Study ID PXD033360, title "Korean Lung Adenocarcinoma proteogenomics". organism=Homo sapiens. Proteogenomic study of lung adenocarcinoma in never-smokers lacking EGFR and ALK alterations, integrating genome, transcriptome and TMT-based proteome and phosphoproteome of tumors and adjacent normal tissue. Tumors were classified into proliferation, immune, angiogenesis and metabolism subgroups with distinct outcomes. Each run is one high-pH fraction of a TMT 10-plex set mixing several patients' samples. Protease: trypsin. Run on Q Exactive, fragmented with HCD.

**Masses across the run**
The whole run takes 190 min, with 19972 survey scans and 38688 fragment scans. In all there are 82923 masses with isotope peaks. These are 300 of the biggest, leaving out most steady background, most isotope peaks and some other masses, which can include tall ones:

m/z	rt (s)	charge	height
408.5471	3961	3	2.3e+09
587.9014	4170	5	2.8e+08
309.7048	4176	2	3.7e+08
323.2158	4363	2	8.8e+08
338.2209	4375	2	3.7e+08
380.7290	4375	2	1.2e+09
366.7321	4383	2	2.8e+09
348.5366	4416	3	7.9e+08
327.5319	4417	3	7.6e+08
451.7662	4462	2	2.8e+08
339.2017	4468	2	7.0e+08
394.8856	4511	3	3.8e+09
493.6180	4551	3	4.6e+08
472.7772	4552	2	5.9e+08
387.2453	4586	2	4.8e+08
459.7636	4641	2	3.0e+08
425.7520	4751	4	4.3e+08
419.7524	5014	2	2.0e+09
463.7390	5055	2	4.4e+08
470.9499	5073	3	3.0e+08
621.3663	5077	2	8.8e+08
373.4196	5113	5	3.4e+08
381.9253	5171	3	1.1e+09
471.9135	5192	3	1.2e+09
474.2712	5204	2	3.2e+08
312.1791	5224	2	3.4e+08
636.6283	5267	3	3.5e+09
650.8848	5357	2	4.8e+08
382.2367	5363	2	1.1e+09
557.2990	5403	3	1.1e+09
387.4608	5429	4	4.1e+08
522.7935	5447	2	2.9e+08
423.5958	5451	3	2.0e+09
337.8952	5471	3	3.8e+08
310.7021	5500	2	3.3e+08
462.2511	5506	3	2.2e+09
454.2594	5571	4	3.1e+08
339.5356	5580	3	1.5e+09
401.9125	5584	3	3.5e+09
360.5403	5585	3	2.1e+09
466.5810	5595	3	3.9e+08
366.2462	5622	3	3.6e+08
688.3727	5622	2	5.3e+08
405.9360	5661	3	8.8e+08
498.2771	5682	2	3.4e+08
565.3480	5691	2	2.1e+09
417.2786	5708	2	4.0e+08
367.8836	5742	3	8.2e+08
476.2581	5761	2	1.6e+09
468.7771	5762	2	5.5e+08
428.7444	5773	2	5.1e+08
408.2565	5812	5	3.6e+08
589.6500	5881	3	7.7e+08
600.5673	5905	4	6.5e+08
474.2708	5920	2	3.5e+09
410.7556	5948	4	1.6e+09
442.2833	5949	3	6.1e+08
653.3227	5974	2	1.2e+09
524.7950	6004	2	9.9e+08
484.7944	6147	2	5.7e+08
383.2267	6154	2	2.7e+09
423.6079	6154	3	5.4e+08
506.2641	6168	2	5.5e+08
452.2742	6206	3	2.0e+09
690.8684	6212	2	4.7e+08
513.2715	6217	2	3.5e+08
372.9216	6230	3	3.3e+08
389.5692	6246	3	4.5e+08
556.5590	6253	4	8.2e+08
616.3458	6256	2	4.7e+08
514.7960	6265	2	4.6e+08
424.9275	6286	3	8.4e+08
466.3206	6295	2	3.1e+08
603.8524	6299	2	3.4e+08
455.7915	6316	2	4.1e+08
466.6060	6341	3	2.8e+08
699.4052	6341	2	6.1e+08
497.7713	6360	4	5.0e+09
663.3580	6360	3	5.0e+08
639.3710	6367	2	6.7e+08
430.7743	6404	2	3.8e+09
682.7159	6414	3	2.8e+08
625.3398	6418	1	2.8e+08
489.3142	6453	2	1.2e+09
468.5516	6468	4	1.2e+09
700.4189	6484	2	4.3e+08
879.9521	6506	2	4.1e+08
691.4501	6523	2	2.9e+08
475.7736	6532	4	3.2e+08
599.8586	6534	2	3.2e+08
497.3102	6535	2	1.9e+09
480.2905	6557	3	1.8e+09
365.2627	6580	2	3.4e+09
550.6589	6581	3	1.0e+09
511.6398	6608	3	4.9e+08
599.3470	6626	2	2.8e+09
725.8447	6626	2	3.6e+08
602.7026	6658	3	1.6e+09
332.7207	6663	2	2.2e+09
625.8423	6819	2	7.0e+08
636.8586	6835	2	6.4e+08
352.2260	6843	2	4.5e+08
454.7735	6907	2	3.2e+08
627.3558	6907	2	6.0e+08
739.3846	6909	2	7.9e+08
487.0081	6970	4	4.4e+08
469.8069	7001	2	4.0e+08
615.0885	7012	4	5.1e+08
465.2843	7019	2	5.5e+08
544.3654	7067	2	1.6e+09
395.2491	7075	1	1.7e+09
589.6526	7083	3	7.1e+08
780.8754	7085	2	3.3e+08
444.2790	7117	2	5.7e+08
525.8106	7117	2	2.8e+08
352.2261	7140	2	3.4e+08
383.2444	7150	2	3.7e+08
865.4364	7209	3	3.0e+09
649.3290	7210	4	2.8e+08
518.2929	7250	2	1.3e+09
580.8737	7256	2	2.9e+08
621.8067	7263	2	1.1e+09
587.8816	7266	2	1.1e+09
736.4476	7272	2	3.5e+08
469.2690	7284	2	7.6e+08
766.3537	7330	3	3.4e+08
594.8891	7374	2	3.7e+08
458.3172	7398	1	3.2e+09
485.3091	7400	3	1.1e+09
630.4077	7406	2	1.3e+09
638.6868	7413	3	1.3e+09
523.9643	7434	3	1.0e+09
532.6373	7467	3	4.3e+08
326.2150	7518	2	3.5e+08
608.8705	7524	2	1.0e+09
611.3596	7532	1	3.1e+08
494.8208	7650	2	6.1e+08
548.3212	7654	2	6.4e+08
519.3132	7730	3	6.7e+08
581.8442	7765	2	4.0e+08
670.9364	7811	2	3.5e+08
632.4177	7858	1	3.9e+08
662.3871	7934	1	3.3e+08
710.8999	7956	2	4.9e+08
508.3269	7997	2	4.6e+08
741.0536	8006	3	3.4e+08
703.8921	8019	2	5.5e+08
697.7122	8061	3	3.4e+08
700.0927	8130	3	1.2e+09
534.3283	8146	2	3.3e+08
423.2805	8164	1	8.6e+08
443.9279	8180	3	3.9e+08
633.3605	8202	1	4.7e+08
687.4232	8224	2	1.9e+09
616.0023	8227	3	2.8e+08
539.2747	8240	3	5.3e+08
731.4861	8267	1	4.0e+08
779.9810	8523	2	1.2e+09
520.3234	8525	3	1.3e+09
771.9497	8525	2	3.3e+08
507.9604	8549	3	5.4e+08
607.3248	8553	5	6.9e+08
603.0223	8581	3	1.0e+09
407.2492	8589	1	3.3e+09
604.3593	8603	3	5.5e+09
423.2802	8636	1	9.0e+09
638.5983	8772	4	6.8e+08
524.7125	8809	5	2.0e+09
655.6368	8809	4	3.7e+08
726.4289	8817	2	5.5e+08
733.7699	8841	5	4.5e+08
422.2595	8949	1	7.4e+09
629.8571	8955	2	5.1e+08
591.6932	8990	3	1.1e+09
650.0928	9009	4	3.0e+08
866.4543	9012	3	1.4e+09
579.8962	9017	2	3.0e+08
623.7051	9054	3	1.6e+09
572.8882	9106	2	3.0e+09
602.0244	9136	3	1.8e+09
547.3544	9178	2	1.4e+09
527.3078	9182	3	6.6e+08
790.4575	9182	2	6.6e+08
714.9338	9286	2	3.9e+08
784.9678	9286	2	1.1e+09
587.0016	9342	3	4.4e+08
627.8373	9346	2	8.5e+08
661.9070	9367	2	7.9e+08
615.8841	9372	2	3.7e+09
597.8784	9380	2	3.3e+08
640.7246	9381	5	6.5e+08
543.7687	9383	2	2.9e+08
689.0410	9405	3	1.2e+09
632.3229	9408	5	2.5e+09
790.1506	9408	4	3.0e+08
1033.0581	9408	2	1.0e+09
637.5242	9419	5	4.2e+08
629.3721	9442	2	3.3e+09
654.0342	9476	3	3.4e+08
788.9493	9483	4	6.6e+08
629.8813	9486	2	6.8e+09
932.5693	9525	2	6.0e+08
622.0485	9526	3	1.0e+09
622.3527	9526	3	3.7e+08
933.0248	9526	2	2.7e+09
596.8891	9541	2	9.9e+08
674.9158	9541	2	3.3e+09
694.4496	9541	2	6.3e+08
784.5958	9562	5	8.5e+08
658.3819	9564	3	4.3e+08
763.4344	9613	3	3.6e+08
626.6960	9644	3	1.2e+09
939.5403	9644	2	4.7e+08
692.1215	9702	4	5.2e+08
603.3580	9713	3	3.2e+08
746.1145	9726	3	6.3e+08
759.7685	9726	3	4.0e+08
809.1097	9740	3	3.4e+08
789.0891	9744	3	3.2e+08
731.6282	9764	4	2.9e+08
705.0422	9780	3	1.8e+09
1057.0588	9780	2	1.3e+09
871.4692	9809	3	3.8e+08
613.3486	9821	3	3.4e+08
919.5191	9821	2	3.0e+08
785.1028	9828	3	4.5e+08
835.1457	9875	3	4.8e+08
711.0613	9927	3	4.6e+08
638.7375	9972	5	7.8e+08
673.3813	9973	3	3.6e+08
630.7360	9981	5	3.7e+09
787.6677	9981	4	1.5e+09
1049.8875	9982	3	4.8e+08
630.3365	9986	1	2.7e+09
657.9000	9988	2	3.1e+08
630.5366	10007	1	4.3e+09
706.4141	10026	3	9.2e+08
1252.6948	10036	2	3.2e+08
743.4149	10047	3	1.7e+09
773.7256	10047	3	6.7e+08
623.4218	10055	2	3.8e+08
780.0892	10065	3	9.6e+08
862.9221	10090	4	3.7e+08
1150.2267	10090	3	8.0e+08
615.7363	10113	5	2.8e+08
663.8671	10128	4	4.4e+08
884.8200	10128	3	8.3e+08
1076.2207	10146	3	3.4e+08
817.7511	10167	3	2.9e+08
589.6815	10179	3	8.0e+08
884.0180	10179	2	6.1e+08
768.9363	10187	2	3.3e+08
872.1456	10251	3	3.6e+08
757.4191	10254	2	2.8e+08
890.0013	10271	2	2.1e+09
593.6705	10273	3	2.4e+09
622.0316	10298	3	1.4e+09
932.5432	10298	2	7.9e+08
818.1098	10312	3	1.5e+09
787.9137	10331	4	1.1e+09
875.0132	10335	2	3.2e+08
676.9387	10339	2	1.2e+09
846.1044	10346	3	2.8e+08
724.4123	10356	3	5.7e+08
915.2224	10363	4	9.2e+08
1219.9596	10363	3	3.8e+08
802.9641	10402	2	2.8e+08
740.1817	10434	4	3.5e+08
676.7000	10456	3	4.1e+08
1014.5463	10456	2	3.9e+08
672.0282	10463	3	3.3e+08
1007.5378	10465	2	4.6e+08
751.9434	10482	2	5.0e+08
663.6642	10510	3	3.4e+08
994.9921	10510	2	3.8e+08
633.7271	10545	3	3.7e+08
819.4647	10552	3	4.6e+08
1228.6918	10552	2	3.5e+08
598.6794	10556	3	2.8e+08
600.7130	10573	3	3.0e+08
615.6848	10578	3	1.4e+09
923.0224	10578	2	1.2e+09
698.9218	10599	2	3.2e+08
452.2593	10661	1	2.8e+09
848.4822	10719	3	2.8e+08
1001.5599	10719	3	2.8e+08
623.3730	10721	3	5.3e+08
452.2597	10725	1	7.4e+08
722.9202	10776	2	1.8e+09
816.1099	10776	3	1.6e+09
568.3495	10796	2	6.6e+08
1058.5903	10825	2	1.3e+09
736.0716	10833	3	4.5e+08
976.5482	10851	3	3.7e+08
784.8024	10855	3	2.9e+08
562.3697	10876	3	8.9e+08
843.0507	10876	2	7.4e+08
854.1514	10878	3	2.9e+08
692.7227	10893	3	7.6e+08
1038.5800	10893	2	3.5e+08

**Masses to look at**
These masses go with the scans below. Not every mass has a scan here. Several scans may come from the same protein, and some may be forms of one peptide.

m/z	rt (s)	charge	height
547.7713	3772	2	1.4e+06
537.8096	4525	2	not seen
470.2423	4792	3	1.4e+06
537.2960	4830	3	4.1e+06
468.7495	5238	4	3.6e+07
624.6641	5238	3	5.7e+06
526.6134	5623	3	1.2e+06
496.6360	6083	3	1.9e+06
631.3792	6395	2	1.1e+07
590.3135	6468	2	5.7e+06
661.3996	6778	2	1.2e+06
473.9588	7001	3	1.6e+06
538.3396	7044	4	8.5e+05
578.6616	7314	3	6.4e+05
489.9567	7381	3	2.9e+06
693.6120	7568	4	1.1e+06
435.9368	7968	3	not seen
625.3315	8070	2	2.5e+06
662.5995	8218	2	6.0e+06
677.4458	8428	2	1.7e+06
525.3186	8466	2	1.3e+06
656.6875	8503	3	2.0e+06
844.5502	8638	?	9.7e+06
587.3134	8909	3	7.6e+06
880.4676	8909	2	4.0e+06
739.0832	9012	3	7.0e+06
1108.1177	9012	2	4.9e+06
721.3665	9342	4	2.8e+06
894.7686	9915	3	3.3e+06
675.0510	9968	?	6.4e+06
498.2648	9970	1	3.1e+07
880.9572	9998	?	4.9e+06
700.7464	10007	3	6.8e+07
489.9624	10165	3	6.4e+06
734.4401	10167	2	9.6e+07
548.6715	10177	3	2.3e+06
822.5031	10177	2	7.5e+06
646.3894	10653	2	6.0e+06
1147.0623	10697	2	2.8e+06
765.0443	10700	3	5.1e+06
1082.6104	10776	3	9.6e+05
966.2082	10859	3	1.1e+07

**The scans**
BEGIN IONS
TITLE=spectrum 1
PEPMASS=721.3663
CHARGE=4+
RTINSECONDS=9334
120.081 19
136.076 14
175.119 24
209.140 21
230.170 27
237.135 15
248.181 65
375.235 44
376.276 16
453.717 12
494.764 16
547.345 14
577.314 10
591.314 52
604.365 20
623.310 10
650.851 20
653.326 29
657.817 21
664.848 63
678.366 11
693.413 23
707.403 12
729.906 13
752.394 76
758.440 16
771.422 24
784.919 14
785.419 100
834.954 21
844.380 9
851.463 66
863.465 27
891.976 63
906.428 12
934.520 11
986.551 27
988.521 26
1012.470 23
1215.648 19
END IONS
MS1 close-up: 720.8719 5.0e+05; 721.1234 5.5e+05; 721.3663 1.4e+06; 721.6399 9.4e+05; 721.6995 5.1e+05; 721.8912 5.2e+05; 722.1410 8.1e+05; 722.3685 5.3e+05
Ranked matches:
  [TMT6plex]-HTHEGDPLESVVFIYSM[Oxidation]PGYK[TMT6plex] via the M+2 peak: 50%
Source protein: Twinfilin-2 (TWF2, Q6IBS0), if the peptide is right
Peaks accounted for:
230.170,cleaved tag
693.413,y4
657.817,b10-H2O^2
120.081,F immonium
376.276,y1
136.076,Y immonium
453.717,b6^2
906.428,b6
623.310,b9^2

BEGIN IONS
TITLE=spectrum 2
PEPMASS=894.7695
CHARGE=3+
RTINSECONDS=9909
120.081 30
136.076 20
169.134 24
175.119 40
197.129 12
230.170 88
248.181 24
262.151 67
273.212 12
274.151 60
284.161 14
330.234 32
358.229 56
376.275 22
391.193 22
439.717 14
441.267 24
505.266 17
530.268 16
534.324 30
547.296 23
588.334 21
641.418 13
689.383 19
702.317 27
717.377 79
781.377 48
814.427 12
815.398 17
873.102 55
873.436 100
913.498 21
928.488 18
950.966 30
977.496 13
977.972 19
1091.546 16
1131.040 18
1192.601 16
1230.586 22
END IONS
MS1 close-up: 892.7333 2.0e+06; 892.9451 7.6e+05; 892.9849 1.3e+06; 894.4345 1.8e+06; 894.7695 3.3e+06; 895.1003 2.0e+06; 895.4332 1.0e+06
Ranked matches:
  [TMT6plex]-QM[Oxidation]FEPVSC[Carbamidomethyl]TFTYLLGDRESR via the M+1 peak: 90%
Source protein: Persulfide dioxygenase ETHE1, mitochondrial (ETHE1, O95571)
Peaks accounted for:
873.436,p-CH4SO^3 iso1
230.170,cleaved tag
717.377,b4-CH4SO
262.151,y2
274.151,y4^2
358.229,b1
873.102,p-CH4SO^3
781.377,b4
175.119,y1
330.234,a1
950.966,y16^2
120.081,F immonium
702.317,y6-NH3
169.134,PV-CO internal
441.267,b2-CH4SO
547.296,y4
391.193,y3
588.334,b3-CH4SO
913.498,b6-CH4SO
136.076,Y immonium
928.488,y8-NH3
815.398,y7-NH3
505.266,b2
1091.546,y9-NH3
530.268,y4-NH3
1192.601,y10-NH3
284.161,PVS internal
977.496,b6
197.129,PV internal
814.427,b5-CH4SO

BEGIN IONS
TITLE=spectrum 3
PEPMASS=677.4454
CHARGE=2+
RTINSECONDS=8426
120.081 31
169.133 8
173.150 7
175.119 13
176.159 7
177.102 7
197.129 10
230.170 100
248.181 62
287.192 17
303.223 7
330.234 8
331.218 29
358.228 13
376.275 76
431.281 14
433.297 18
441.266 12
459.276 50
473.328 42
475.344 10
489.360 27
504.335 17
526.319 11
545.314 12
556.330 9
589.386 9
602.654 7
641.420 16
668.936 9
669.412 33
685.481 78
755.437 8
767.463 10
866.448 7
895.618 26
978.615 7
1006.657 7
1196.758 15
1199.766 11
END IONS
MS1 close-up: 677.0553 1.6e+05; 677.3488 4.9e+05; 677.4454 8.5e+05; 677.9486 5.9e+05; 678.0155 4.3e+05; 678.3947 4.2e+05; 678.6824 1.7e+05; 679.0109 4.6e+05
Ranked matches:
  [TMT6plex]-TQPIPVLK[TMT6plex]: 99%
Source protein: Lysine-specific demethylase 9 (RSBN1, Q5VWQ0)
Peaks accounted for:
230.170,cleaved tag
685.481,y4
376.275,y1
459.276,b2
669.412,b4
331.218,b1
489.360,y2
895.618,y6
641.420,a4
431.281,a2
441.266,b2-H2O
197.129,PV internal
556.330,b3
668.936,p-NH3^2
169.133,PV-CO internal
303.223,a1
978.615,b7
1006.657,y7-NH3

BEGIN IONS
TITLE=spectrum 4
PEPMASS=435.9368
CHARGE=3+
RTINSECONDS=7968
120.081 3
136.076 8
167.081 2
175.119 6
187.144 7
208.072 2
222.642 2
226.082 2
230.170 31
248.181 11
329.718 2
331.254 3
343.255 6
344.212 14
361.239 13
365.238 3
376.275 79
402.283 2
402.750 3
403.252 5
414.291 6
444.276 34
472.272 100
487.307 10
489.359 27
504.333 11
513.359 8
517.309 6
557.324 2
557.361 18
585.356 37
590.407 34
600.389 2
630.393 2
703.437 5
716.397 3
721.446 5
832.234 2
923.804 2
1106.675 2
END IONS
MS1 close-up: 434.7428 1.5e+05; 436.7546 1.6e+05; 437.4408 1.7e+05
Ranked matches:
  [TMT6plex]-GGQIMTLK[TMT6plex]: 99%
Source protein: von Willebrand factor (VWF, P04275)
Peaks accounted for:
472.272,b3
376.275,y1
585.356,b4
590.407,y3
444.276,a3
230.170,cleaved tag
489.359,y2
557.361,a4
344.212,b2
703.437,y4-H2O
721.446,y4
716.397,b5

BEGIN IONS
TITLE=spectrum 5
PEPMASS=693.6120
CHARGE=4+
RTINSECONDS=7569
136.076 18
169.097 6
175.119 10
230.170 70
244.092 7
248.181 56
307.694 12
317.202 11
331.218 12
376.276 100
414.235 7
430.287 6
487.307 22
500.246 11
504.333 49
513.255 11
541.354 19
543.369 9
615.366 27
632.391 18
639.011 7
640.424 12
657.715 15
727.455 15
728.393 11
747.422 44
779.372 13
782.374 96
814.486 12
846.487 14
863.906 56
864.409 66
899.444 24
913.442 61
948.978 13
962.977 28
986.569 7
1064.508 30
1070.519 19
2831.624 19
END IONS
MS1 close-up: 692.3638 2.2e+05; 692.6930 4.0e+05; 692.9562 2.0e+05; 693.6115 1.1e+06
Ranked matches:
  [TMT6plex]-SSGSGSSVADERVDYVVVDQQK[TMT6plex] via the M+1 peak: 99%
Source protein: GRB2-associated-binding protein 1 (GAB1, Q13480)
Peaks accounted for:
376.276,y1
782.374,b14^2
230.170,cleaved tag
864.409,b15^2 iso1
913.442,b16^2
863.906,b15^2
504.333,y2
747.422,y4
1064.508,b10
962.977,b17^2
615.366,y3-NH3
487.307,y2-NH3
632.391,y3
136.076,Y immonium
846.487,y5
779.372,b7
317.202,b1
500.246,DERV internal
244.092,DQ internal

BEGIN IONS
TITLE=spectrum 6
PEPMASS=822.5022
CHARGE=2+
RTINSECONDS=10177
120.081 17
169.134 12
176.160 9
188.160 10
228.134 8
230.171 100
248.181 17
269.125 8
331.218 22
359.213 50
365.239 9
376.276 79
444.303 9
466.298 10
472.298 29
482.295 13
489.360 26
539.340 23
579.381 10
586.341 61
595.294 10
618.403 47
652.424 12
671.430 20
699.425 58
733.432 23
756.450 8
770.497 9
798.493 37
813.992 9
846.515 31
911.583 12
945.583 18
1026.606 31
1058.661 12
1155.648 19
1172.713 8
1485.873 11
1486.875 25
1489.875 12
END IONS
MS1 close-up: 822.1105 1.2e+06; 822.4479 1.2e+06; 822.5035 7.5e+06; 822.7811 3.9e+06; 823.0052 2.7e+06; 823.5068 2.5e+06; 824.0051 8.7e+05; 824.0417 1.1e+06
Ranked matches:
  [TMT6plex]-ELNLVLDEIK[TMT6plex]: 99%
Source protein: Alpha-1,3-mannosyl-glycoprotein 4-beta-N-acetylglucosaminyltransferase B (MGAT4B, Q9UQ53)
Peaks accounted for:
230.171,cleaved tag
376.276,y1
586.341,b3
699.425,b4
359.213,b1
618.403,y3
798.493,b5
846.515,y5
1026.606,b7
472.298,b2
489.360,y2
733.432,y4
331.218,a1
671.430,a4
1155.648,b8
945.583,y6
911.583,b6
1058.661,y7
813.992,p-NH3^2
444.303,a2
770.497,a5
1172.713,y8
228.134,LN internal

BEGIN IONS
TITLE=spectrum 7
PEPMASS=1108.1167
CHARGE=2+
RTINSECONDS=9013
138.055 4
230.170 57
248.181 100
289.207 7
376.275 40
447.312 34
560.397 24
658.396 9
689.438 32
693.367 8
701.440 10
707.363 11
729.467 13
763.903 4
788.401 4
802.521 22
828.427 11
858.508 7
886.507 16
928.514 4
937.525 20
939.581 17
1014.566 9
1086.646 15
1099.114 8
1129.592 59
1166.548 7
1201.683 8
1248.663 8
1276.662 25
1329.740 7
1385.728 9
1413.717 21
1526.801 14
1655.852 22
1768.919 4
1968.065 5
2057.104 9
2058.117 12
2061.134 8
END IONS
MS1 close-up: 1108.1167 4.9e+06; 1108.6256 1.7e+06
Ranked matches:
  [TMT6plex]-LLDSVEQDFHLEIAK[TMT6plex]: 99%
Source protein: Twinfilin-2 (TWF2, Q6IBS0)
Peaks accounted for:
1129.592,b8
230.170,cleaved tag
376.275,y1
447.312,y2
689.438,y4
1276.662,b9
560.397,y3
802.521,y5
1655.852,b12
1413.717,b10
939.581,y6
886.507,b6
1086.646,y7
1526.801,b11
707.363,b10^2
828.427,b12^2
1385.728,a10
658.396,b4
1014.566,b7
1201.683,y8
1099.114,p-H2O^2
1248.663,a9
1329.740,y9
858.508,a6
763.903,b11^2
1768.919,b13

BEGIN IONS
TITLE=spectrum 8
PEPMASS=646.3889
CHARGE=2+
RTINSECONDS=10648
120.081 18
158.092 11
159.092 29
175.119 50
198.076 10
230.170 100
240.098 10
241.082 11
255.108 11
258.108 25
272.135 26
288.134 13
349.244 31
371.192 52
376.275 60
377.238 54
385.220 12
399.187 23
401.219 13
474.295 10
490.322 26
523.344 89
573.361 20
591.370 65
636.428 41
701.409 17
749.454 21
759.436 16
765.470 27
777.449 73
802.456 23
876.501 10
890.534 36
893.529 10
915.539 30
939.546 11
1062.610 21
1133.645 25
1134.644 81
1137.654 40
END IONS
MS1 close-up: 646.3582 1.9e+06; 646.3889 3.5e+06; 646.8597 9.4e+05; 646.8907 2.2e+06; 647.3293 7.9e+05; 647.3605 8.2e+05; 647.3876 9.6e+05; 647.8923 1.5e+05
Ranked matches:
  [TMT6plex]-FLTWILNR: 99%
Source protein: Asparagine--tRNA ligase, cytoplasmic (NARS1, O43776)
Peaks accounted for:
230.170,cleaved tag
777.449,b4
591.370,b3
377.238,b1
175.119,y1
890.534,b5
349.244,a1
915.539,y7
159.092,W immonium
272.135,y2-NH3
490.322,b2
802.456,y6
749.454,a4
573.361,b3-H2O
120.081,F immonium
701.409,y5
759.436,b4-H2O
288.134,TW internal
401.219,LTW internal
385.220,y3-NH3
158.092,y1-NH3

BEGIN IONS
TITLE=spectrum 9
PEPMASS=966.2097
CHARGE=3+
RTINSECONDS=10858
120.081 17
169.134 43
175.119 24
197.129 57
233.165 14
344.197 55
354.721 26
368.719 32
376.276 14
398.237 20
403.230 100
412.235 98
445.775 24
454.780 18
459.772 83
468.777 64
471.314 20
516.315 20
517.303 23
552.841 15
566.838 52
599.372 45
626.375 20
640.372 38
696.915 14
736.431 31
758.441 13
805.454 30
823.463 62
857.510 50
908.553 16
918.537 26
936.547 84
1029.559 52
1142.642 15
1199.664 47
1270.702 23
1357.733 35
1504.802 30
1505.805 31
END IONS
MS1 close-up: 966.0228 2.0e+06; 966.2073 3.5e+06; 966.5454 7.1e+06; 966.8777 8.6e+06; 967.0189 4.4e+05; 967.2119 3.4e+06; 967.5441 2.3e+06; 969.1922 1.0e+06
Ranked matches:
  [TMT6plex]-LQQHSIPVFIFSAGIGDVLEEVIR: 99%
Source protein: Cytosolic 5'-nucleotidase 3A (NT5C3A, Q9H0P0)
Peaks accounted for:
403.230,b5-H2O^2
412.235,b5^2
936.547,b6
459.772,b6-H2O^2
468.777,b6^2
823.463,b5
197.129,PV internal
344.197,PVF internal
1029.559,y9
566.838,b8^2
857.510,y7
1199.664,y11
599.372,b3
169.134,PV-CO internal
640.372,b9^2
1357.733,y13
368.719,b4^2
1505.805,y14 iso1
736.431,b4
1504.802,y14
805.454,b5-H2O
918.537,b6-H2O
175.119,y1
1270.702,y12
517.303,b7^2
471.314,b2
516.315,y4
120.081,F immonium
908.553,a6
1142.642,y10
696.915,b10^2
758.441,y6

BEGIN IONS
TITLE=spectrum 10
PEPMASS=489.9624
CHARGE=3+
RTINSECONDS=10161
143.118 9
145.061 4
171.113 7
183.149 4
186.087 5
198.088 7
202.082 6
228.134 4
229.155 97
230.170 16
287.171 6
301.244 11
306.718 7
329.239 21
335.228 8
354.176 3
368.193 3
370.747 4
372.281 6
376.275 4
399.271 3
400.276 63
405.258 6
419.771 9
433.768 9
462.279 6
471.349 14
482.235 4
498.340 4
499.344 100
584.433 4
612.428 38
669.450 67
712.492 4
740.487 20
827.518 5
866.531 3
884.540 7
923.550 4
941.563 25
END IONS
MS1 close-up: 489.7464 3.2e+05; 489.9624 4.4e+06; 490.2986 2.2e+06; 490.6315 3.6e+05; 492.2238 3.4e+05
Ranked matches:
  [TMT6plex]-VAVLGASGGIGQPL: 99%
Source protein: Malate dehydrogenase, mitochondrial (MDH2, P40926)
Peaks accounted for:
499.344,b3
229.155,y2
669.450,b5
400.276,b2
612.428,b4
941.563,b9
329.239,b1
740.487,b6
230.170,cleaved tag
471.349,a3
301.244,a1
143.118,AV-CO internal
171.113,AV internal
884.540,b8
372.281,a2
202.082,SGG internal
186.087,GQ internal
827.518,b7
923.550,b9-H2O
712.492,a6
228.134,GGI internal
145.061,SG internal
584.433,a4
866.531,b8-H2O

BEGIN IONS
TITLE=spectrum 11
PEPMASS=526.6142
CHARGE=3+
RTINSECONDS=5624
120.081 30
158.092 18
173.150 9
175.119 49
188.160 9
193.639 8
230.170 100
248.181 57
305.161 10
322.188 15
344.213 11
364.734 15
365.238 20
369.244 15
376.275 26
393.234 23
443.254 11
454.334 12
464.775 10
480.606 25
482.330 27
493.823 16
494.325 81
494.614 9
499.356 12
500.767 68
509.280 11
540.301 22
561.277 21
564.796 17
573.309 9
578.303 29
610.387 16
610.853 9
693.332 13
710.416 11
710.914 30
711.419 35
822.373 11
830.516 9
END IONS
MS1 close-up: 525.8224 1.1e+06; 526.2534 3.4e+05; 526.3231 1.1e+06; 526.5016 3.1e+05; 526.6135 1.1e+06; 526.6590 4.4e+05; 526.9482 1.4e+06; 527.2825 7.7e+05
Ranked matches:
  [TMT6plex]-RLQEEDQQFR: 99%
Source protein: Growth factor receptor-bound protein 10 (GRB10, Q13322)
Peaks accounted for:
230.170,cleaved tag
500.767,b6^2
175.119,y1
120.081,F immonium
578.303,y4
482.330,b2-NH3
561.277,y4-NH3
158.092,y1-NH3
564.796,b7^2
610.387,b3-NH3
322.188,y2
693.332,y5
499.356,b2
443.254,b5^2
822.373,y6
305.161,y2-NH3
193.639,b1^2

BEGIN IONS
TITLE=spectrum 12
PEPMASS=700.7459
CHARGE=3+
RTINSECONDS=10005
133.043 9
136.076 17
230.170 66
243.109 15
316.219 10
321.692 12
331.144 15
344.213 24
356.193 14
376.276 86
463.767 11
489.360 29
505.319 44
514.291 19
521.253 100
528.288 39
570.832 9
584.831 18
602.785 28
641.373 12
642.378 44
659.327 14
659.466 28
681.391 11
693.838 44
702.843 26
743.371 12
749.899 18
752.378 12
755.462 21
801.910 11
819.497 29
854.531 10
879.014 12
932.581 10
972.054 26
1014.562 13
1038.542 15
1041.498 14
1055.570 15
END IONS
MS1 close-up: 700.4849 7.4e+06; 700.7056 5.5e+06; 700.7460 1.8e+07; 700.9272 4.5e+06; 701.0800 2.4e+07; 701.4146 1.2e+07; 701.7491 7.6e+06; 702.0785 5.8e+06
Ranked matches:
  [TMT6plex]-NPTRVEEIIC[Carbamidomethyl]GLIK[TMT6plex]: 99%
Source protein: Cytosolic 5'-nucleotidase 3A (NT5C3A, Q9H0P0)
Peaks accounted for:
376.276,y1
230.170,cleaved tag
528.288,b7^2
489.360,y2
819.497,y5
659.466,y4
344.213,b1
749.899,b11^2
584.831,b8^2
1038.542,b7-NH3
1055.570,b7
331.144,IC[Carbamidomethyl]G internal
641.373,b9^2
879.014,y13^2
681.391,b4-NH3
463.767,b6^2
932.581,y6
316.219,a1
133.043,C(cam) immonium

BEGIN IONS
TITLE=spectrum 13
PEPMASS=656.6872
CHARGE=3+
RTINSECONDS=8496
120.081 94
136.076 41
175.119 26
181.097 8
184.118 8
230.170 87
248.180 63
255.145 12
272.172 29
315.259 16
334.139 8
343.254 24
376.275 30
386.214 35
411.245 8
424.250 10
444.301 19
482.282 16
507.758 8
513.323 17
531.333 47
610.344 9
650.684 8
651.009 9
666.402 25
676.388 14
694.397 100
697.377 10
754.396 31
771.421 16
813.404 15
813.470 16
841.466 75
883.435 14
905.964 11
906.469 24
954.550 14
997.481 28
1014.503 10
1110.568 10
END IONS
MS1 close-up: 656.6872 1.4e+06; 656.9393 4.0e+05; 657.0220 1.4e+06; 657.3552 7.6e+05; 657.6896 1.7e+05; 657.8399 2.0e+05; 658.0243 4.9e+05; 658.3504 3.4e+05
Ranked matches:
  [TMT6plex]-ITSYFLNEGSQARPR: 99%
Source protein: Ribonuclease H2 subunit A (RNASEH2A, O75792)
Peaks accounted for:
694.397,b4
120.081,F immonium
230.170,cleaved tag
841.466,b5
531.333,b3
136.076,Y immonium
386.214,y7^2
754.396,y7-NH3
272.172,y2
997.481,y9-NH3
175.119,y1
666.402,a4
343.254,b1
444.301,b2
513.323,b3-H2O
315.259,a1
813.470,a5
482.282,y4-NH3
771.421,y7
813.404,y14^2
676.388,b4-H2O
883.435,y8-NH3
954.550,b6
255.145,y2-NH3
1110.568,y10-NH3
1014.503,y9
697.377,y6-NH3
610.344,y5-NH3
651.009,p-NH3^3
650.684,p-H2O^3
507.758,y9^2
411.245,y3-NH3

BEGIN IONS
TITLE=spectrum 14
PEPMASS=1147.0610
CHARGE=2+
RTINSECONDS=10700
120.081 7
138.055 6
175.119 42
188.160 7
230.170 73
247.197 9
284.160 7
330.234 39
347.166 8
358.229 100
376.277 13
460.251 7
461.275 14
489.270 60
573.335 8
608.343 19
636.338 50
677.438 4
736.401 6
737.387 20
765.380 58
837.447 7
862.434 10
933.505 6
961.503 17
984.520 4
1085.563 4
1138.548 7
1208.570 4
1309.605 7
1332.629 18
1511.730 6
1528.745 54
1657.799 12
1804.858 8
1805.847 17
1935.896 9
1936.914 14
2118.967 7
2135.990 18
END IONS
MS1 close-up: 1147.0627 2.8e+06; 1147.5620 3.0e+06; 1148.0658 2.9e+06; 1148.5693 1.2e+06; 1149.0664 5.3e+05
Ranked matches:
  [TMT6plex]-QMFEPVSC[Carbamidomethyl]TFTYLLGDR: 99%
Source protein: Persulfide dioxygenase ETHE1, mitochondrial (ETHE1, O95571)
Peaks accounted for:
358.229,b1
230.170,cleaved tag
489.270,b2
765.380,b4
1528.745,y13
636.338,b3
175.119,y1
330.234,a1
737.387,a4
608.343,a3
1332.629,y11
961.503,b6
1936.914,y16 iso1
461.275,a2
1657.799,y14
862.434,b5
1935.896,y16
573.335,y5
1804.858,y15
347.166,y3
1138.548,p-NH3^2
460.251,y4
120.081,F immonium
837.447,y7
1309.605,b9
284.160,PVS internal
1511.730,y13-NH3
933.505,a6
736.401,y6
1085.563,y9
1208.570,b8
984.520,y8

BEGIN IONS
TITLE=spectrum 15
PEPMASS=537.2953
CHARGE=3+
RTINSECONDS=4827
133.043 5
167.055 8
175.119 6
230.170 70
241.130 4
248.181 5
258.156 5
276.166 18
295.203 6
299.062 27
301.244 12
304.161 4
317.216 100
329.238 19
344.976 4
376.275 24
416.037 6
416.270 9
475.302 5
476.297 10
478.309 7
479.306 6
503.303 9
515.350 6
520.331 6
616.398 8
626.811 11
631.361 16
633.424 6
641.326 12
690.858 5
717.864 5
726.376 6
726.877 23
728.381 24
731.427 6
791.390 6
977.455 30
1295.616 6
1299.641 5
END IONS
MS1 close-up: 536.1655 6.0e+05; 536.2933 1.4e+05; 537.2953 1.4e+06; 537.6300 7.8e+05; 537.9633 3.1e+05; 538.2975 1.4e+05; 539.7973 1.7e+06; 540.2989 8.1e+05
Ranked matches:
  [TMT6plex]-VSSQC[Carbamidomethyl]ADTRK[TMT6plex]: 99%
Source protein: von Willebrand factor (VWF, P04275)
Peaks accounted for:
317.216,y3^2
230.170,cleaved tag
977.455,b7
376.275,y1
329.238,b1
631.361,b4
301.244,a1
641.326,y9^2
416.270,b2
503.303,b3
616.398,y3-NH3
791.390,b5
633.424,y3
731.427,y4-NH3
515.350,y2-NH3
133.043,C(cam) immonium
475.302,a3
258.156,TR internal

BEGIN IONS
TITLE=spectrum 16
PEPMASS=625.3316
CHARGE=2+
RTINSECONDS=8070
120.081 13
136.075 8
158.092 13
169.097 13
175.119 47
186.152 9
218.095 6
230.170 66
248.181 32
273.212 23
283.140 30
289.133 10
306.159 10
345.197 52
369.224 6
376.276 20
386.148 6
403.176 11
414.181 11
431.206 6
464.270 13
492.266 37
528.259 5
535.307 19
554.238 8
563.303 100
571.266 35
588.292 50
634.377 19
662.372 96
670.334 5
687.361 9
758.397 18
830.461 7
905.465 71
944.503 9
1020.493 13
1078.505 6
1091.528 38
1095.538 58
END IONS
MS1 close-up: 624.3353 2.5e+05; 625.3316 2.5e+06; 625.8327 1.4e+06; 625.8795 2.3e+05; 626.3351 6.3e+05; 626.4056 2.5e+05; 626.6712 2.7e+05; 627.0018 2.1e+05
Ranked matches:
  [TMT6plex]-DFAVPANMR: 99%
Source protein: Persulfide dioxygenase ETHE1, mitochondrial (ETHE1, O95571)
Peaks accounted for:
563.303,b3
662.372,b4
905.465,y8
230.170,cleaved tag
345.197,b1
588.292,y5
175.119,y1
492.266,b2
571.266,y5-NH3
283.140,PAN internal
535.307,a3
634.377,a4
758.397,y7
169.097,PA internal
464.270,a2
158.092,y1-NH3
120.081,F immonium
414.181,PANM internal
403.176,y3-NH3
306.159,y2
289.133,y2-NH3
687.361,y6
944.503,b7
830.461,b6
670.334,y6-NH3

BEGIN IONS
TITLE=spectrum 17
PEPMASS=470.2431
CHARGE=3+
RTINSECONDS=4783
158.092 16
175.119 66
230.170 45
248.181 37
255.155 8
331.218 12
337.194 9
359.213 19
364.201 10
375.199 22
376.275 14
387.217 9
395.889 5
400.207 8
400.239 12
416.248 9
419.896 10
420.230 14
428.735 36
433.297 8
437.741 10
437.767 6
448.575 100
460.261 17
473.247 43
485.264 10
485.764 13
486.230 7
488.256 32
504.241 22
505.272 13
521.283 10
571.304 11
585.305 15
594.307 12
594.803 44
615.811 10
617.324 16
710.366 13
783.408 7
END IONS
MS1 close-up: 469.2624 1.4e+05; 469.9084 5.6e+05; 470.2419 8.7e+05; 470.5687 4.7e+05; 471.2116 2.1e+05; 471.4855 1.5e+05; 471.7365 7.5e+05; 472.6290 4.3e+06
Ranked matches:
  [TMT6plex]-EEM[Oxidation]RLEAER via the M+1 peak: 99%
Source protein: Caldesmon (CALD1, Q05682)
Peaks accounted for:
448.575,p-CH4SO^3
175.119,y1
230.170,cleaved tag
488.256,b2
504.241,y4
375.199,y3
359.213,b1
460.261,a2
158.092,y1-NH3
617.324,y5
331.218,a1
387.217,y6^2
486.230,y4-H2O

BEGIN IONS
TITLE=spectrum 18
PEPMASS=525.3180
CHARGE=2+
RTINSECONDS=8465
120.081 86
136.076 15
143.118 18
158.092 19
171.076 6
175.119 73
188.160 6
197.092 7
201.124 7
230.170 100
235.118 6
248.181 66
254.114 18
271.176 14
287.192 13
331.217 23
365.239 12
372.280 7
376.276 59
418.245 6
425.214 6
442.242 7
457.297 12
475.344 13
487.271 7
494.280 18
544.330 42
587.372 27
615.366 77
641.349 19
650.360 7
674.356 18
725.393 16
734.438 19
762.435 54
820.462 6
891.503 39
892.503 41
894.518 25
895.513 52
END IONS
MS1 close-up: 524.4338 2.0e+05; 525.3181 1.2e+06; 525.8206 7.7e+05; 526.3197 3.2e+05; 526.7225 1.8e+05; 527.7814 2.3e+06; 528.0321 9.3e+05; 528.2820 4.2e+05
Ranked matches:
  [TMT6plex]-GLGSAFLR: 99%
Source protein: Mitochondrial ribosome-associated GTPase 2 (MTG2, Q9H4K7)
Peaks accounted for:
230.170,cleaved tag
120.081,F immonium
615.366,b5
175.119,y1
762.435,b6
544.330,b4
587.372,a5
158.092,y1-NH3
734.438,a6
271.176,y2-NH3
287.192,b1
457.297,b3
650.360,y6
372.280,a2
418.245,y3-NH3

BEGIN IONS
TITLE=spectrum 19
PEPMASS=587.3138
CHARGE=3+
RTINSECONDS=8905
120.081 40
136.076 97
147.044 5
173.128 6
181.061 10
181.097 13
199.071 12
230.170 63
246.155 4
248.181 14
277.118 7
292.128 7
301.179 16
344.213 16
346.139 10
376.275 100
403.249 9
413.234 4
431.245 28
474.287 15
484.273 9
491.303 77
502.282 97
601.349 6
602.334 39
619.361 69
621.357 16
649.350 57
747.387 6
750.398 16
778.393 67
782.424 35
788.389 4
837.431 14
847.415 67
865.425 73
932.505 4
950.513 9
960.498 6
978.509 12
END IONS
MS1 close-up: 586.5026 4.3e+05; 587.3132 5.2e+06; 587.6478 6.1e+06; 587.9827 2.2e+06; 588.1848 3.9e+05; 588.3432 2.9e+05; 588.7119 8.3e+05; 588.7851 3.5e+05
Ranked matches:
  [TMT6plex]-NSAFESLYQDK[TMT6plex]: 99%
Source protein: U5 small nuclear ribonucleoprotein 200 kDa helicase (SNRNP200, O75643)
Peaks accounted for:
376.275,y1
502.282,b3
136.076,Y immonium
491.303,y2
865.425,b6
619.361,y3
778.393,b5
847.415,b6-H2O
230.170,cleaved tag
649.350,b4
120.081,F immonium
602.334,y3-NH3
782.424,y4
431.245,b2
750.398,a5
301.179,y3-H2O^2
344.213,b1
621.357,a4
474.287,a3
837.431,a6
978.509,b7
403.249,a2
950.513,a7
484.273,b3-H2O
277.118,FE internal
292.128,YQ internal
601.349,y3-H2O
960.498,b7-H2O
413.234,b2-H2O
246.155,y2^2

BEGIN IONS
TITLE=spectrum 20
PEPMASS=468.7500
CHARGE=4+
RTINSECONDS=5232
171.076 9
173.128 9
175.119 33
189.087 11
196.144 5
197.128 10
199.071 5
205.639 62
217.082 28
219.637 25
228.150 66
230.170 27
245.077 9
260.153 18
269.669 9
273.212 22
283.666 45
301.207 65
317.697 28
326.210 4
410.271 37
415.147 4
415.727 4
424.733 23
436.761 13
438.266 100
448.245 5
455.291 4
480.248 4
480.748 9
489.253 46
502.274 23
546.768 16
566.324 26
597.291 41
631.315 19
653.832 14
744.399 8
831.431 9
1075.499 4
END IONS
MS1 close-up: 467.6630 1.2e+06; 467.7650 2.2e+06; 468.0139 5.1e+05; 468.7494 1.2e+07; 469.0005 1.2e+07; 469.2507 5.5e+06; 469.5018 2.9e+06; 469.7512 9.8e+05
Ranked matches:
  [TMT6plex]-AHQITDESLESTRR: 99%
Source protein: Synaptosomal-associated protein 23 (SNAP23, O00161)
Peaks accounted for:
438.266,b2
301.207,b1
489.253,y8^2
283.666,b3^2
597.291,y10^2
410.271,a2
175.119,y1
217.082,TD internal
230.170,cleaved tag
566.324,b3
219.637,b2^2
502.274,y4-NH3
424.733,y7^2
273.212,a1
631.315,y5-NH3
260.153,y4^2
546.768,y9^2
653.832,y11^2
189.087,ST internal
831.431,y7-NH3
245.077,DE internal
171.076,ST-H2O internal
744.399,y6-NH3
199.071,TD-H2O internal
448.245,b6^2
480.248,y8-H2O^2
415.727,y7-H2O^2
1075.499,y9-NH3

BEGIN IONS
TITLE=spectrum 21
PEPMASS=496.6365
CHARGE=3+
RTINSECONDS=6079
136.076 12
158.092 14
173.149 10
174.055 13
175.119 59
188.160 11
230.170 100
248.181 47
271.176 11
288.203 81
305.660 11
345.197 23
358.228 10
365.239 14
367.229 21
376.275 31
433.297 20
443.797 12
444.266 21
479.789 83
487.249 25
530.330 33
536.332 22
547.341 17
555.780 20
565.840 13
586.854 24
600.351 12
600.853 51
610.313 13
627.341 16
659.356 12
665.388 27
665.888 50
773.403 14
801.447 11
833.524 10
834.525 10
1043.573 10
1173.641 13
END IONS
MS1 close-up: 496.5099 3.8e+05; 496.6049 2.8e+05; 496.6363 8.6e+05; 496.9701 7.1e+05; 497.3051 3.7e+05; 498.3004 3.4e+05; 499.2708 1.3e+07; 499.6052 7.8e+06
Ranked matches:
  [TMT6plex]-QK[TMT6plex]QDLEIR: 99%
Source protein: Unconventional myosin-Vc (MYO5C, Q9NQX4)
Peaks accounted for:
230.170,cleaved tag
479.789,b4^2
288.203,y2
175.119,y1
600.853,b6^2
530.330,y4
536.332,b5^2
627.341,y5-H2O
158.092,y1-NH3
565.840,y7^2
271.176,y2-NH3
358.228,b1

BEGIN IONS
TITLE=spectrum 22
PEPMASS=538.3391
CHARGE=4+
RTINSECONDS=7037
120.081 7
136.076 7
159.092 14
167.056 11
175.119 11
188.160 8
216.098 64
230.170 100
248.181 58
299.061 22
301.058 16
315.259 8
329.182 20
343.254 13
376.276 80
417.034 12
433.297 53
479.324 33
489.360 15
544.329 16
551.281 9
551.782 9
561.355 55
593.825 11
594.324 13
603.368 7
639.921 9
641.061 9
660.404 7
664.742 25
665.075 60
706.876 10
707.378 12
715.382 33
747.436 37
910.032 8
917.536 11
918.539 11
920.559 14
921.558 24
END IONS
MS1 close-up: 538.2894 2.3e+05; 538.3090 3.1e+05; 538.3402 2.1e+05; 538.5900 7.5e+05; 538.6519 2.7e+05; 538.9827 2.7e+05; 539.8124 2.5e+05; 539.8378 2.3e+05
Ranked matches:
  [TMT6plex]-LQEDK[TMT6plex]PTFK[TMT6plex]K[TMT6plex]: 25%
Source protein: Caldesmon (CALD1, Q05682), if the peptide is right
Peaks accounted for:
230.170,cleaved tag
376.276,y1
715.382,b4
479.324,y6^3
343.254,b1
315.259,a1
603.368,y9^3
120.081,F immonium

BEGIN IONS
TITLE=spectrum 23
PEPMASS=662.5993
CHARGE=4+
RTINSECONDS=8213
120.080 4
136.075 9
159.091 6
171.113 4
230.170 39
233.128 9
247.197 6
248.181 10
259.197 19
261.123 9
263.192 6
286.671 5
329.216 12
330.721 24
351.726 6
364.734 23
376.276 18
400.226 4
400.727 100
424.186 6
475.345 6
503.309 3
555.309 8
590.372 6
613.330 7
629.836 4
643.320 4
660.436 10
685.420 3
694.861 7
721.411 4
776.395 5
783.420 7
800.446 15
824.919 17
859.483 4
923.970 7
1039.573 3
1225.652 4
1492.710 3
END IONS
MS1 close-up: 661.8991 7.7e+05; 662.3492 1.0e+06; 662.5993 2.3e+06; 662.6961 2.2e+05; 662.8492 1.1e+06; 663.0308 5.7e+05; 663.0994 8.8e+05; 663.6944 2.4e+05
Ranked matches:
  [TMT6plex]-REGIDPTPYYWYTDQRK[TMT6plex] via the M+1 peak: 99%
Source protein: Asparagine--tRNA ligase, cytoplasmic (NARS1, O43776)
Peaks accounted for:
400.727,b5^2
230.170,cleaved tag
330.721,y3^2
376.276,y1
824.919,y10^2
800.446,b5
660.436,y3
233.128,PY-CO internal
261.123,PY internal
136.075,Y immonium
555.309,b3-NH3
694.861,y8^2
783.420,b5-NH3
613.330,y7^2
923.970,y12^2
159.091,W immonium
424.186,PYY internal
286.671,b3^2
776.395,y9^2
1225.652,y7
629.836,b9^2
171.113,GI internal
859.483,y5-NH3
685.420,b4
1039.573,y6

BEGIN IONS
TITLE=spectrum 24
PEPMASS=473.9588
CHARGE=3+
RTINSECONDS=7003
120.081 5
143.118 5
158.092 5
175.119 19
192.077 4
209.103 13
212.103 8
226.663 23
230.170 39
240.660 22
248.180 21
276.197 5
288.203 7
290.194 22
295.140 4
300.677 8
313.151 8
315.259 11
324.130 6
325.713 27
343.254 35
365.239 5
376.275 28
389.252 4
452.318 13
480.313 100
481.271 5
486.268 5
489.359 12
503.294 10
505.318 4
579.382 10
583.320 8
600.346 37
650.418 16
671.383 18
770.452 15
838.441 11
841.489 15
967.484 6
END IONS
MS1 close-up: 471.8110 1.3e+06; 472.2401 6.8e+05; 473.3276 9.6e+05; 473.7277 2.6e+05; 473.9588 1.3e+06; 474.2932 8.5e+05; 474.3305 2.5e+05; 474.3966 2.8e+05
Ranked matches:
  [TMT6plex]-LHVAVAPNTLR: 99%
Source protein: Sialoadhesin (SIGLEC1, Q9BZZ2)
Peaks accounted for:
480.313,b2
230.170,cleaved tag
600.346,y5
343.254,b1
325.713,b4^2
290.194,b3^2
240.660,b2^2
175.119,y1
671.383,y6
650.418,b4
841.489,y8
770.452,y7
452.318,a2
315.259,a1
503.294,y4
579.382,b3
583.320,y5-NH3
212.103,PN internal
313.151,PNT internal
300.677,y5^2
288.203,y2
158.092,y1-NH3
486.268,y4-NH3
389.252,y3
295.140,PNT-H2O internal

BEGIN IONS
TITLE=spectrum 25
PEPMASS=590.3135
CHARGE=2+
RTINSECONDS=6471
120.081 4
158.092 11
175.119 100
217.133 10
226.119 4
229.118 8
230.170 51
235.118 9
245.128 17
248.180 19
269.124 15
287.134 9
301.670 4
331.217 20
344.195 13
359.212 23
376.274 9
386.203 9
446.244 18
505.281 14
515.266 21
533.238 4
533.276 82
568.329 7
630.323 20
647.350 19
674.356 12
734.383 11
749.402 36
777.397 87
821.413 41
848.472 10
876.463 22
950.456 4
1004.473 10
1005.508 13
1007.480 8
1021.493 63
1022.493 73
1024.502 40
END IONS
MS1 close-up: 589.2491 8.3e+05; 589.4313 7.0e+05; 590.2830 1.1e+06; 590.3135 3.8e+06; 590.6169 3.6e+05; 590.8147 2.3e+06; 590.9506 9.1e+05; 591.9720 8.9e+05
Ranked matches:
  [TMT6plex]-ESSPFVER: 99%
Source protein: Endoplasmin (HSP90B1, P14625)
Peaks accounted for:
175.119,y1
777.397,b5
533.276,b3
230.170,cleaved tag
821.413,y7
749.402,a5
359.212,b1
876.463,b6
515.266,b3-H2O
630.323,b4
331.217,a1
647.350,y5
446.244,b2
245.128,PF internal
505.281,a3
344.195,PFV internal
1005.508,b7
158.092,y1-NH3
734.383,y6
848.472,a6
217.133,PF-CO internal
287.134,y2-NH3
386.203,y3-NH3
229.118,VE internal
120.081,F immonium

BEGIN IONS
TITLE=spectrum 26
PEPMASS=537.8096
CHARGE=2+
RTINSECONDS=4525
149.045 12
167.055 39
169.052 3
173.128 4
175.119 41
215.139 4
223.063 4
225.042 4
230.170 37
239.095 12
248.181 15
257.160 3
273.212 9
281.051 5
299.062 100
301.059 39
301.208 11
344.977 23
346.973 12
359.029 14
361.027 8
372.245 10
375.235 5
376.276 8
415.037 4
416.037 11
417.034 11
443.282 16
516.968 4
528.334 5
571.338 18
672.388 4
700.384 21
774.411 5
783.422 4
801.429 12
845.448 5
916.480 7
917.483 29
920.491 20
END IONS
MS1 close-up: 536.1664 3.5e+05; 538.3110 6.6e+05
Ranked matches:
  [TMT6plex]-AAAQETVR: 99%
Source protein: (3R)-3-hydroxyacyl-CoA dehydrogenase (HSD17B8, Q92506)
Peaks accounted for:
175.119,y1
230.170,cleaved tag
700.384,b5
571.338,b4
443.282,b3
801.429,b6
301.208,b1
372.245,b2
273.212,a1
774.411,y7
375.235,y3
672.388,a5
783.422,b6-H2O
257.160,y2-NH3

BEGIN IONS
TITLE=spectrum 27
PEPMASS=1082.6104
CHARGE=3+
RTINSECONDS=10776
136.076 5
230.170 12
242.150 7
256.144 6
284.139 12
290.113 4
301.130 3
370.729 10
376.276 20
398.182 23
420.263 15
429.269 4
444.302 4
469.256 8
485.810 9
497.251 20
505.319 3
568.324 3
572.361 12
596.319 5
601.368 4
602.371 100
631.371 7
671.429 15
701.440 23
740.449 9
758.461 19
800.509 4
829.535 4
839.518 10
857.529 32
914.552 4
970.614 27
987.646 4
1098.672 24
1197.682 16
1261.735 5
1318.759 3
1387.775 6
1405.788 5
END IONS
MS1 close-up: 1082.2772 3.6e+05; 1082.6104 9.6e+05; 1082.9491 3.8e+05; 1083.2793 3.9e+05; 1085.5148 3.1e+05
Ranked matches:
  [TMT6plex]-LTQVSVLQYGSITTIDVPWNVVPEK[TMT6plex] via the M+1 peak: 99%
Source protein: von Willebrand factor (VWF, P04275)
Peaks accounted for:
602.371,y3
857.529,b6
970.614,b7
1098.672,b8
701.440,y4
398.182,PWN internal
376.276,y1
497.251,VPWN internal
758.461,b5
1197.682,y8
671.429,b4
572.361,b3
284.139,PW internal
230.170,cleaved tag
839.518,b6-H2O
740.449,b5-H2O
242.150,LQ internal
256.144,PW-CO internal
1387.775,b11-H2O
596.319,PWNVV internal
1261.735,b9
136.076,Y immonium
1405.788,b11
914.552,y6
800.509,y5
429.269,ITTI internal
444.302,b2
829.535,a6
301.130,WN internal
1318.759,b10
505.319,y2

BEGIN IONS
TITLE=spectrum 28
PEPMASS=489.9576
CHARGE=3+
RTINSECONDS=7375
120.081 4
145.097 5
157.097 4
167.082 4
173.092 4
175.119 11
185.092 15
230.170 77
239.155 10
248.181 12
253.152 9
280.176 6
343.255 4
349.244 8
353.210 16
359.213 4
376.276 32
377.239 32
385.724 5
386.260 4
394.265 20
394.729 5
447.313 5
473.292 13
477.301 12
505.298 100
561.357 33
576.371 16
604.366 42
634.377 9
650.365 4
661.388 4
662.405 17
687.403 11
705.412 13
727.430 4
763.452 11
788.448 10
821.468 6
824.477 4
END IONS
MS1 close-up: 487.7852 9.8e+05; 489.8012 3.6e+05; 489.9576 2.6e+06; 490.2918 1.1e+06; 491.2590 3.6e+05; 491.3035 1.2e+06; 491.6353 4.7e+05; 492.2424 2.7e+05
Ranked matches:
  [TMT6plex]-FQVTTTANK[TMT6plex]: 99%
Source protein: Serine/threonine-protein kinase WNK1 (WNK1, Q9H4A3)
Peaks accounted for:
505.298,b2
230.170,cleaved tag
604.366,b3
561.357,y3
377.239,b1
376.276,y1
662.405,y4
576.371,a3
705.412,b4
473.292,y2-NH3
477.301,a2
763.452,y5
687.403,b4-H2O
788.448,b5-H2O
349.244,a1
145.097,TA-CO internal
120.081,F immonium
173.092,TA internal

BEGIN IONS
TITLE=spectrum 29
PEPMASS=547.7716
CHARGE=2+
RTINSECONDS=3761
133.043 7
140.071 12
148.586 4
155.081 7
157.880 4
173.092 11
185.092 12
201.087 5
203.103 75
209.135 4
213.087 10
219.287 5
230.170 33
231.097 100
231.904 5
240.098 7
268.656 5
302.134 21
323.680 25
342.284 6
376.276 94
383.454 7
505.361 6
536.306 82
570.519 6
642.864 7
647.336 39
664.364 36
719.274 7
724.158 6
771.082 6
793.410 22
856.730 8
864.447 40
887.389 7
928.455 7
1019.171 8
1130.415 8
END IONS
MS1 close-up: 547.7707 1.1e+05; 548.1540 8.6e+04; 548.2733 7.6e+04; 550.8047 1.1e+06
Ranked matches:
  TEAEQC[Carbamidomethyl]K[TMT6plex]: 99%
Source protein: U5 small nuclear ribonucleoprotein 200 kDa helicase (SNRNP200, O75643)
Peaks accounted for:
231.097,b2
376.276,y1
536.306,y2
203.103,a2
864.447,y5
647.336,y3-NH3
664.364,y3
230.170,cleaved tag
793.410,y4
302.134,b3
173.092,EA-CO internal
213.087,b2-H2O
133.043,C(cam) immonium
201.087,EA internal

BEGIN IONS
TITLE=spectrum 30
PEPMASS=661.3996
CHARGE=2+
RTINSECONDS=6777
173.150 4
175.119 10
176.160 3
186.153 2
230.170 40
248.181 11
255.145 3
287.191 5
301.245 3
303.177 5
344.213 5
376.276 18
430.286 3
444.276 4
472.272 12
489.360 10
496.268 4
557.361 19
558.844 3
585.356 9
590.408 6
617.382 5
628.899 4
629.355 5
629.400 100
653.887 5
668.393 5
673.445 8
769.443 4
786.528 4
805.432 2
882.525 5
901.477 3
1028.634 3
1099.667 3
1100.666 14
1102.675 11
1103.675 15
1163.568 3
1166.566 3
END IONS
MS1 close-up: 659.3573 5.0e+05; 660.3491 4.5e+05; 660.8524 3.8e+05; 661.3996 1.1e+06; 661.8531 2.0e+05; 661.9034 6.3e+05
Against scan 4, this peptide measures about 16.00 Da heavier. Recurring here: that scan's b2, b3, b4, y1, y2 and y3.
Ranked matches:
  [TMT6plex]-GGQIM[Oxidation]TLK[TMT6plex]: 99%
Source protein: von Willebrand factor (VWF, P04275)
Peaks accounted for:
629.400,p-CH4SO^2
230.170,cleaved tag
557.361,a4
376.276,y1
472.272,b3
489.360,y2
585.356,b4
673.445,y4-CH4SO
590.408,y3
668.393,b5-CH4SO
287.191,b1
882.525,b7-CH4SO
344.213,b2
444.276,a3
769.443,b6-CH4SO
786.528,y5-CH4SO

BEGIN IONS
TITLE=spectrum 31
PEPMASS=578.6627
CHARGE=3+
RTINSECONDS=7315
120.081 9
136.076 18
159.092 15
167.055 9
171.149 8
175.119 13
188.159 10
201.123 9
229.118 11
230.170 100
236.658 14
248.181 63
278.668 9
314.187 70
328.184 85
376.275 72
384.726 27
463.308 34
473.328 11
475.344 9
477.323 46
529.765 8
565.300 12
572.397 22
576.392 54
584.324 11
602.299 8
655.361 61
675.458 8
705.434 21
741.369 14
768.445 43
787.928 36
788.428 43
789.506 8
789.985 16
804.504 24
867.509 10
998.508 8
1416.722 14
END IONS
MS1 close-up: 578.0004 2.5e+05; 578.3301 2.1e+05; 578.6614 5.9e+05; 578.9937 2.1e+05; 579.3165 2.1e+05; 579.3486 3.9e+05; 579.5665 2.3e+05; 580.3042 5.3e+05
Ranked matches:
  [TMT6plex]-ENERWNVISK[TMT6plex] via the M+1 peak: 99%
Source protein: Asparagine--tRNA ligase, cytoplasmic (NARS1, O43776)
Peaks accounted for:
230.170,cleaved tag
376.275,y1
576.392,y3
463.308,y2
159.092,W immonium
741.369,b4-NH3
675.458,y4
602.299,b3
789.506,y5
529.765,b6^2

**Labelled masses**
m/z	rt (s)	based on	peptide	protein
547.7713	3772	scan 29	TEAEQC[Carbamidomethyl]K[TMT6plex]	SNRNP200
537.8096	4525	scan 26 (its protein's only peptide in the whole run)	[TMT6plex]-AAAQETVR	HSD17B8 (rests on one peptide)
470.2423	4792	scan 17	[TMT6plex]-EEM[Oxidation]RLEAER via the M+1 peak	CALD1
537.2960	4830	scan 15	[TMT6plex]-VSSQC[Carbamidomethyl]ADTRK[TMT6plex]	VWF
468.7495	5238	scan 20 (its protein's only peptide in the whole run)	[TMT6plex]-AHQITDESLESTRR	SNAP23 (rests on one peptide)
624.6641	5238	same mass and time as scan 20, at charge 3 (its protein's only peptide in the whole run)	[TMT6plex]-AHQITDESLESTRR	SNAP23 (rests on one peptide)
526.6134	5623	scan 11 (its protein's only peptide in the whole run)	[TMT6plex]-RLQEEDQQFR	GRB10 (rests on one peptide)
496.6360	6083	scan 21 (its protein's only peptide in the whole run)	[TMT6plex]-QK[TMT6plex]QDLEIR	MYO5C (rests on one peptide)
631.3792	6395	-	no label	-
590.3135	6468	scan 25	[TMT6plex]-ESSPFVER	HSP90B1
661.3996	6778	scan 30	[TMT6plex]-GGQIM[Oxidation]TLK[TMT6plex]	VWF
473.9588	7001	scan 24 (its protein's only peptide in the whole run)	[TMT6plex]-LHVAVAPNTLR	SIGLEC1 (rests on one peptide)
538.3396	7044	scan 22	[TMT6plex]-LQEDK[TMT6plex]PTFK[TMT6plex]K[TMT6plex] (only a guess)	CALD1, if the peptide is right
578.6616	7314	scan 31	[TMT6plex]-ENERWNVISK[TMT6plex] via the M+1 peak	NARS1
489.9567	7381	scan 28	[TMT6plex]-FQVTTTANK[TMT6plex]	WNK1
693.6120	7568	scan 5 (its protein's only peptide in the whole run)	[TMT6plex]-SSGSGSSVADERVDYVVVDQQK[TMT6plex] via the M+1 peak	GAB1 (rests on one peptide)
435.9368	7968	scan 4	[TMT6plex]-GGQIMTLK[TMT6plex]	VWF
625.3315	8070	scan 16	[TMT6plex]-DFAVPANMR	ETHE1
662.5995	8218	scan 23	[TMT6plex]-REGIDPTPYYWYTDQRK[TMT6plex] via the M+1 peak	NARS1
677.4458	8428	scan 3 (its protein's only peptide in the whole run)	[TMT6plex]-TQPIPVLK[TMT6plex]	RSBN1 (rests on one peptide)
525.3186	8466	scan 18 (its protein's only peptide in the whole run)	[TMT6plex]-GLGSAFLR	MTG2 (rests on one peptide)
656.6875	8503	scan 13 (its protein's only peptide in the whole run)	[TMT6plex]-ITSYFLNEGSQARPR	RNASEH2A (rests on one peptide)
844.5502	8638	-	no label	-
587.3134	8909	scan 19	[TMT6plex]-NSAFESLYQDK[TMT6plex]	SNRNP200
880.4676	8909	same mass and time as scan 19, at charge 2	[TMT6plex]-NSAFESLYQDK[TMT6plex]	SNRNP200
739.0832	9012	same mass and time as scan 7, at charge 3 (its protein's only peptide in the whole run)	[TMT6plex]-LLDSVEQDFHLEIAK[TMT6plex]	TWF2 (rests on one peptide)
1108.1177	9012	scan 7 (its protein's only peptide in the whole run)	[TMT6plex]-LLDSVEQDFHLEIAK[TMT6plex]	TWF2 (rests on one peptide)
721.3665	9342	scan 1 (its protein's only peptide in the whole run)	[TMT6plex]-HTHEGDPLESVVFIYSM[Oxidation]PGYK[TMT6plex] via the M+2 peak (only a guess)	TWF2, if the peptide is right (rests on one peptide)
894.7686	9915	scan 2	[TMT6plex]-QM[Oxidation]FEPVSC[Carbamidomethyl]TFTYLLGDRESR via the M+1 peak	ETHE1
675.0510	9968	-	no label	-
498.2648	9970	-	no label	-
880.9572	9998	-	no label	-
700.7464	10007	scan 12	[TMT6plex]-NPTRVEEIIC[Carbamidomethyl]GLIK[TMT6plex]	NT5C3A
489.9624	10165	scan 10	[TMT6plex]-VAVLGASGGIGQPL	MDH2
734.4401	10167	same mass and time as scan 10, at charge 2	[TMT6plex]-VAVLGASGGIGQPL	MDH2
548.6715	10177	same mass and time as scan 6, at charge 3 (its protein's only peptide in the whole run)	[TMT6plex]-ELNLVLDEIK[TMT6plex]	MGAT4B (rests on one peptide)
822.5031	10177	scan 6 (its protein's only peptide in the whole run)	[TMT6plex]-ELNLVLDEIK[TMT6plex]	MGAT4B (rests on one peptide)
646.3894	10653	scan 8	[TMT6plex]-FLTWILNR	NARS1
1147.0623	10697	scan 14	[TMT6plex]-QMFEPVSC[Carbamidomethyl]TFTYLLGDR	ETHE1
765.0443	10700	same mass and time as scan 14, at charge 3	[TMT6plex]-QMFEPVSC[Carbamidomethyl]TFTYLLGDR	ETHE1
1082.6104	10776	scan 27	[TMT6plex]-LTQVSVLQYGSITTIDVPWNVVPEK[TMT6plex] via the M+1 peak	VWF
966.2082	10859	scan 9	[TMT6plex]-LQQHSIPVFIFSAGIGDVLEEVIR	NT5C3A

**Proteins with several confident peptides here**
- Scans 2, 14 and 16: 3 peptides of Persulfide dioxygenase ETHE1, mitochondrial (ETHE1, O95571). These scans cover residues 27-46 and 238-246 of its 254 residues.
- Scans 4, 15, 27 and 30: 3 peptides of von Willebrand factor (VWF, P04275). These scans cover residues 1027-1036, 1727-1751 and 2655-2662 of its 2813 residues.
- Scans 8, 23 and 31: 3 peptides of Asparagine--tRNA ligase, cytoplasmic (NARS1, O43776). These scans cover residues 51-60, 491-507 and 523-530 of its 548 residues.
- Scans 9 and 12: 2 peptides of Cytosolic 5'-nucleotidase 3A (NT5C3A, Q9H0P0). These scans cover residues 64-77 and 192-215 of its 336 residues.
- Scans 19 and 29: 2 peptides of U5 small nuclear ribonucleoprotein 200 kDa helicase (SNRNP200, O75643). These scans cover residues 764-770 and 1314-1324 of its 2136 residues.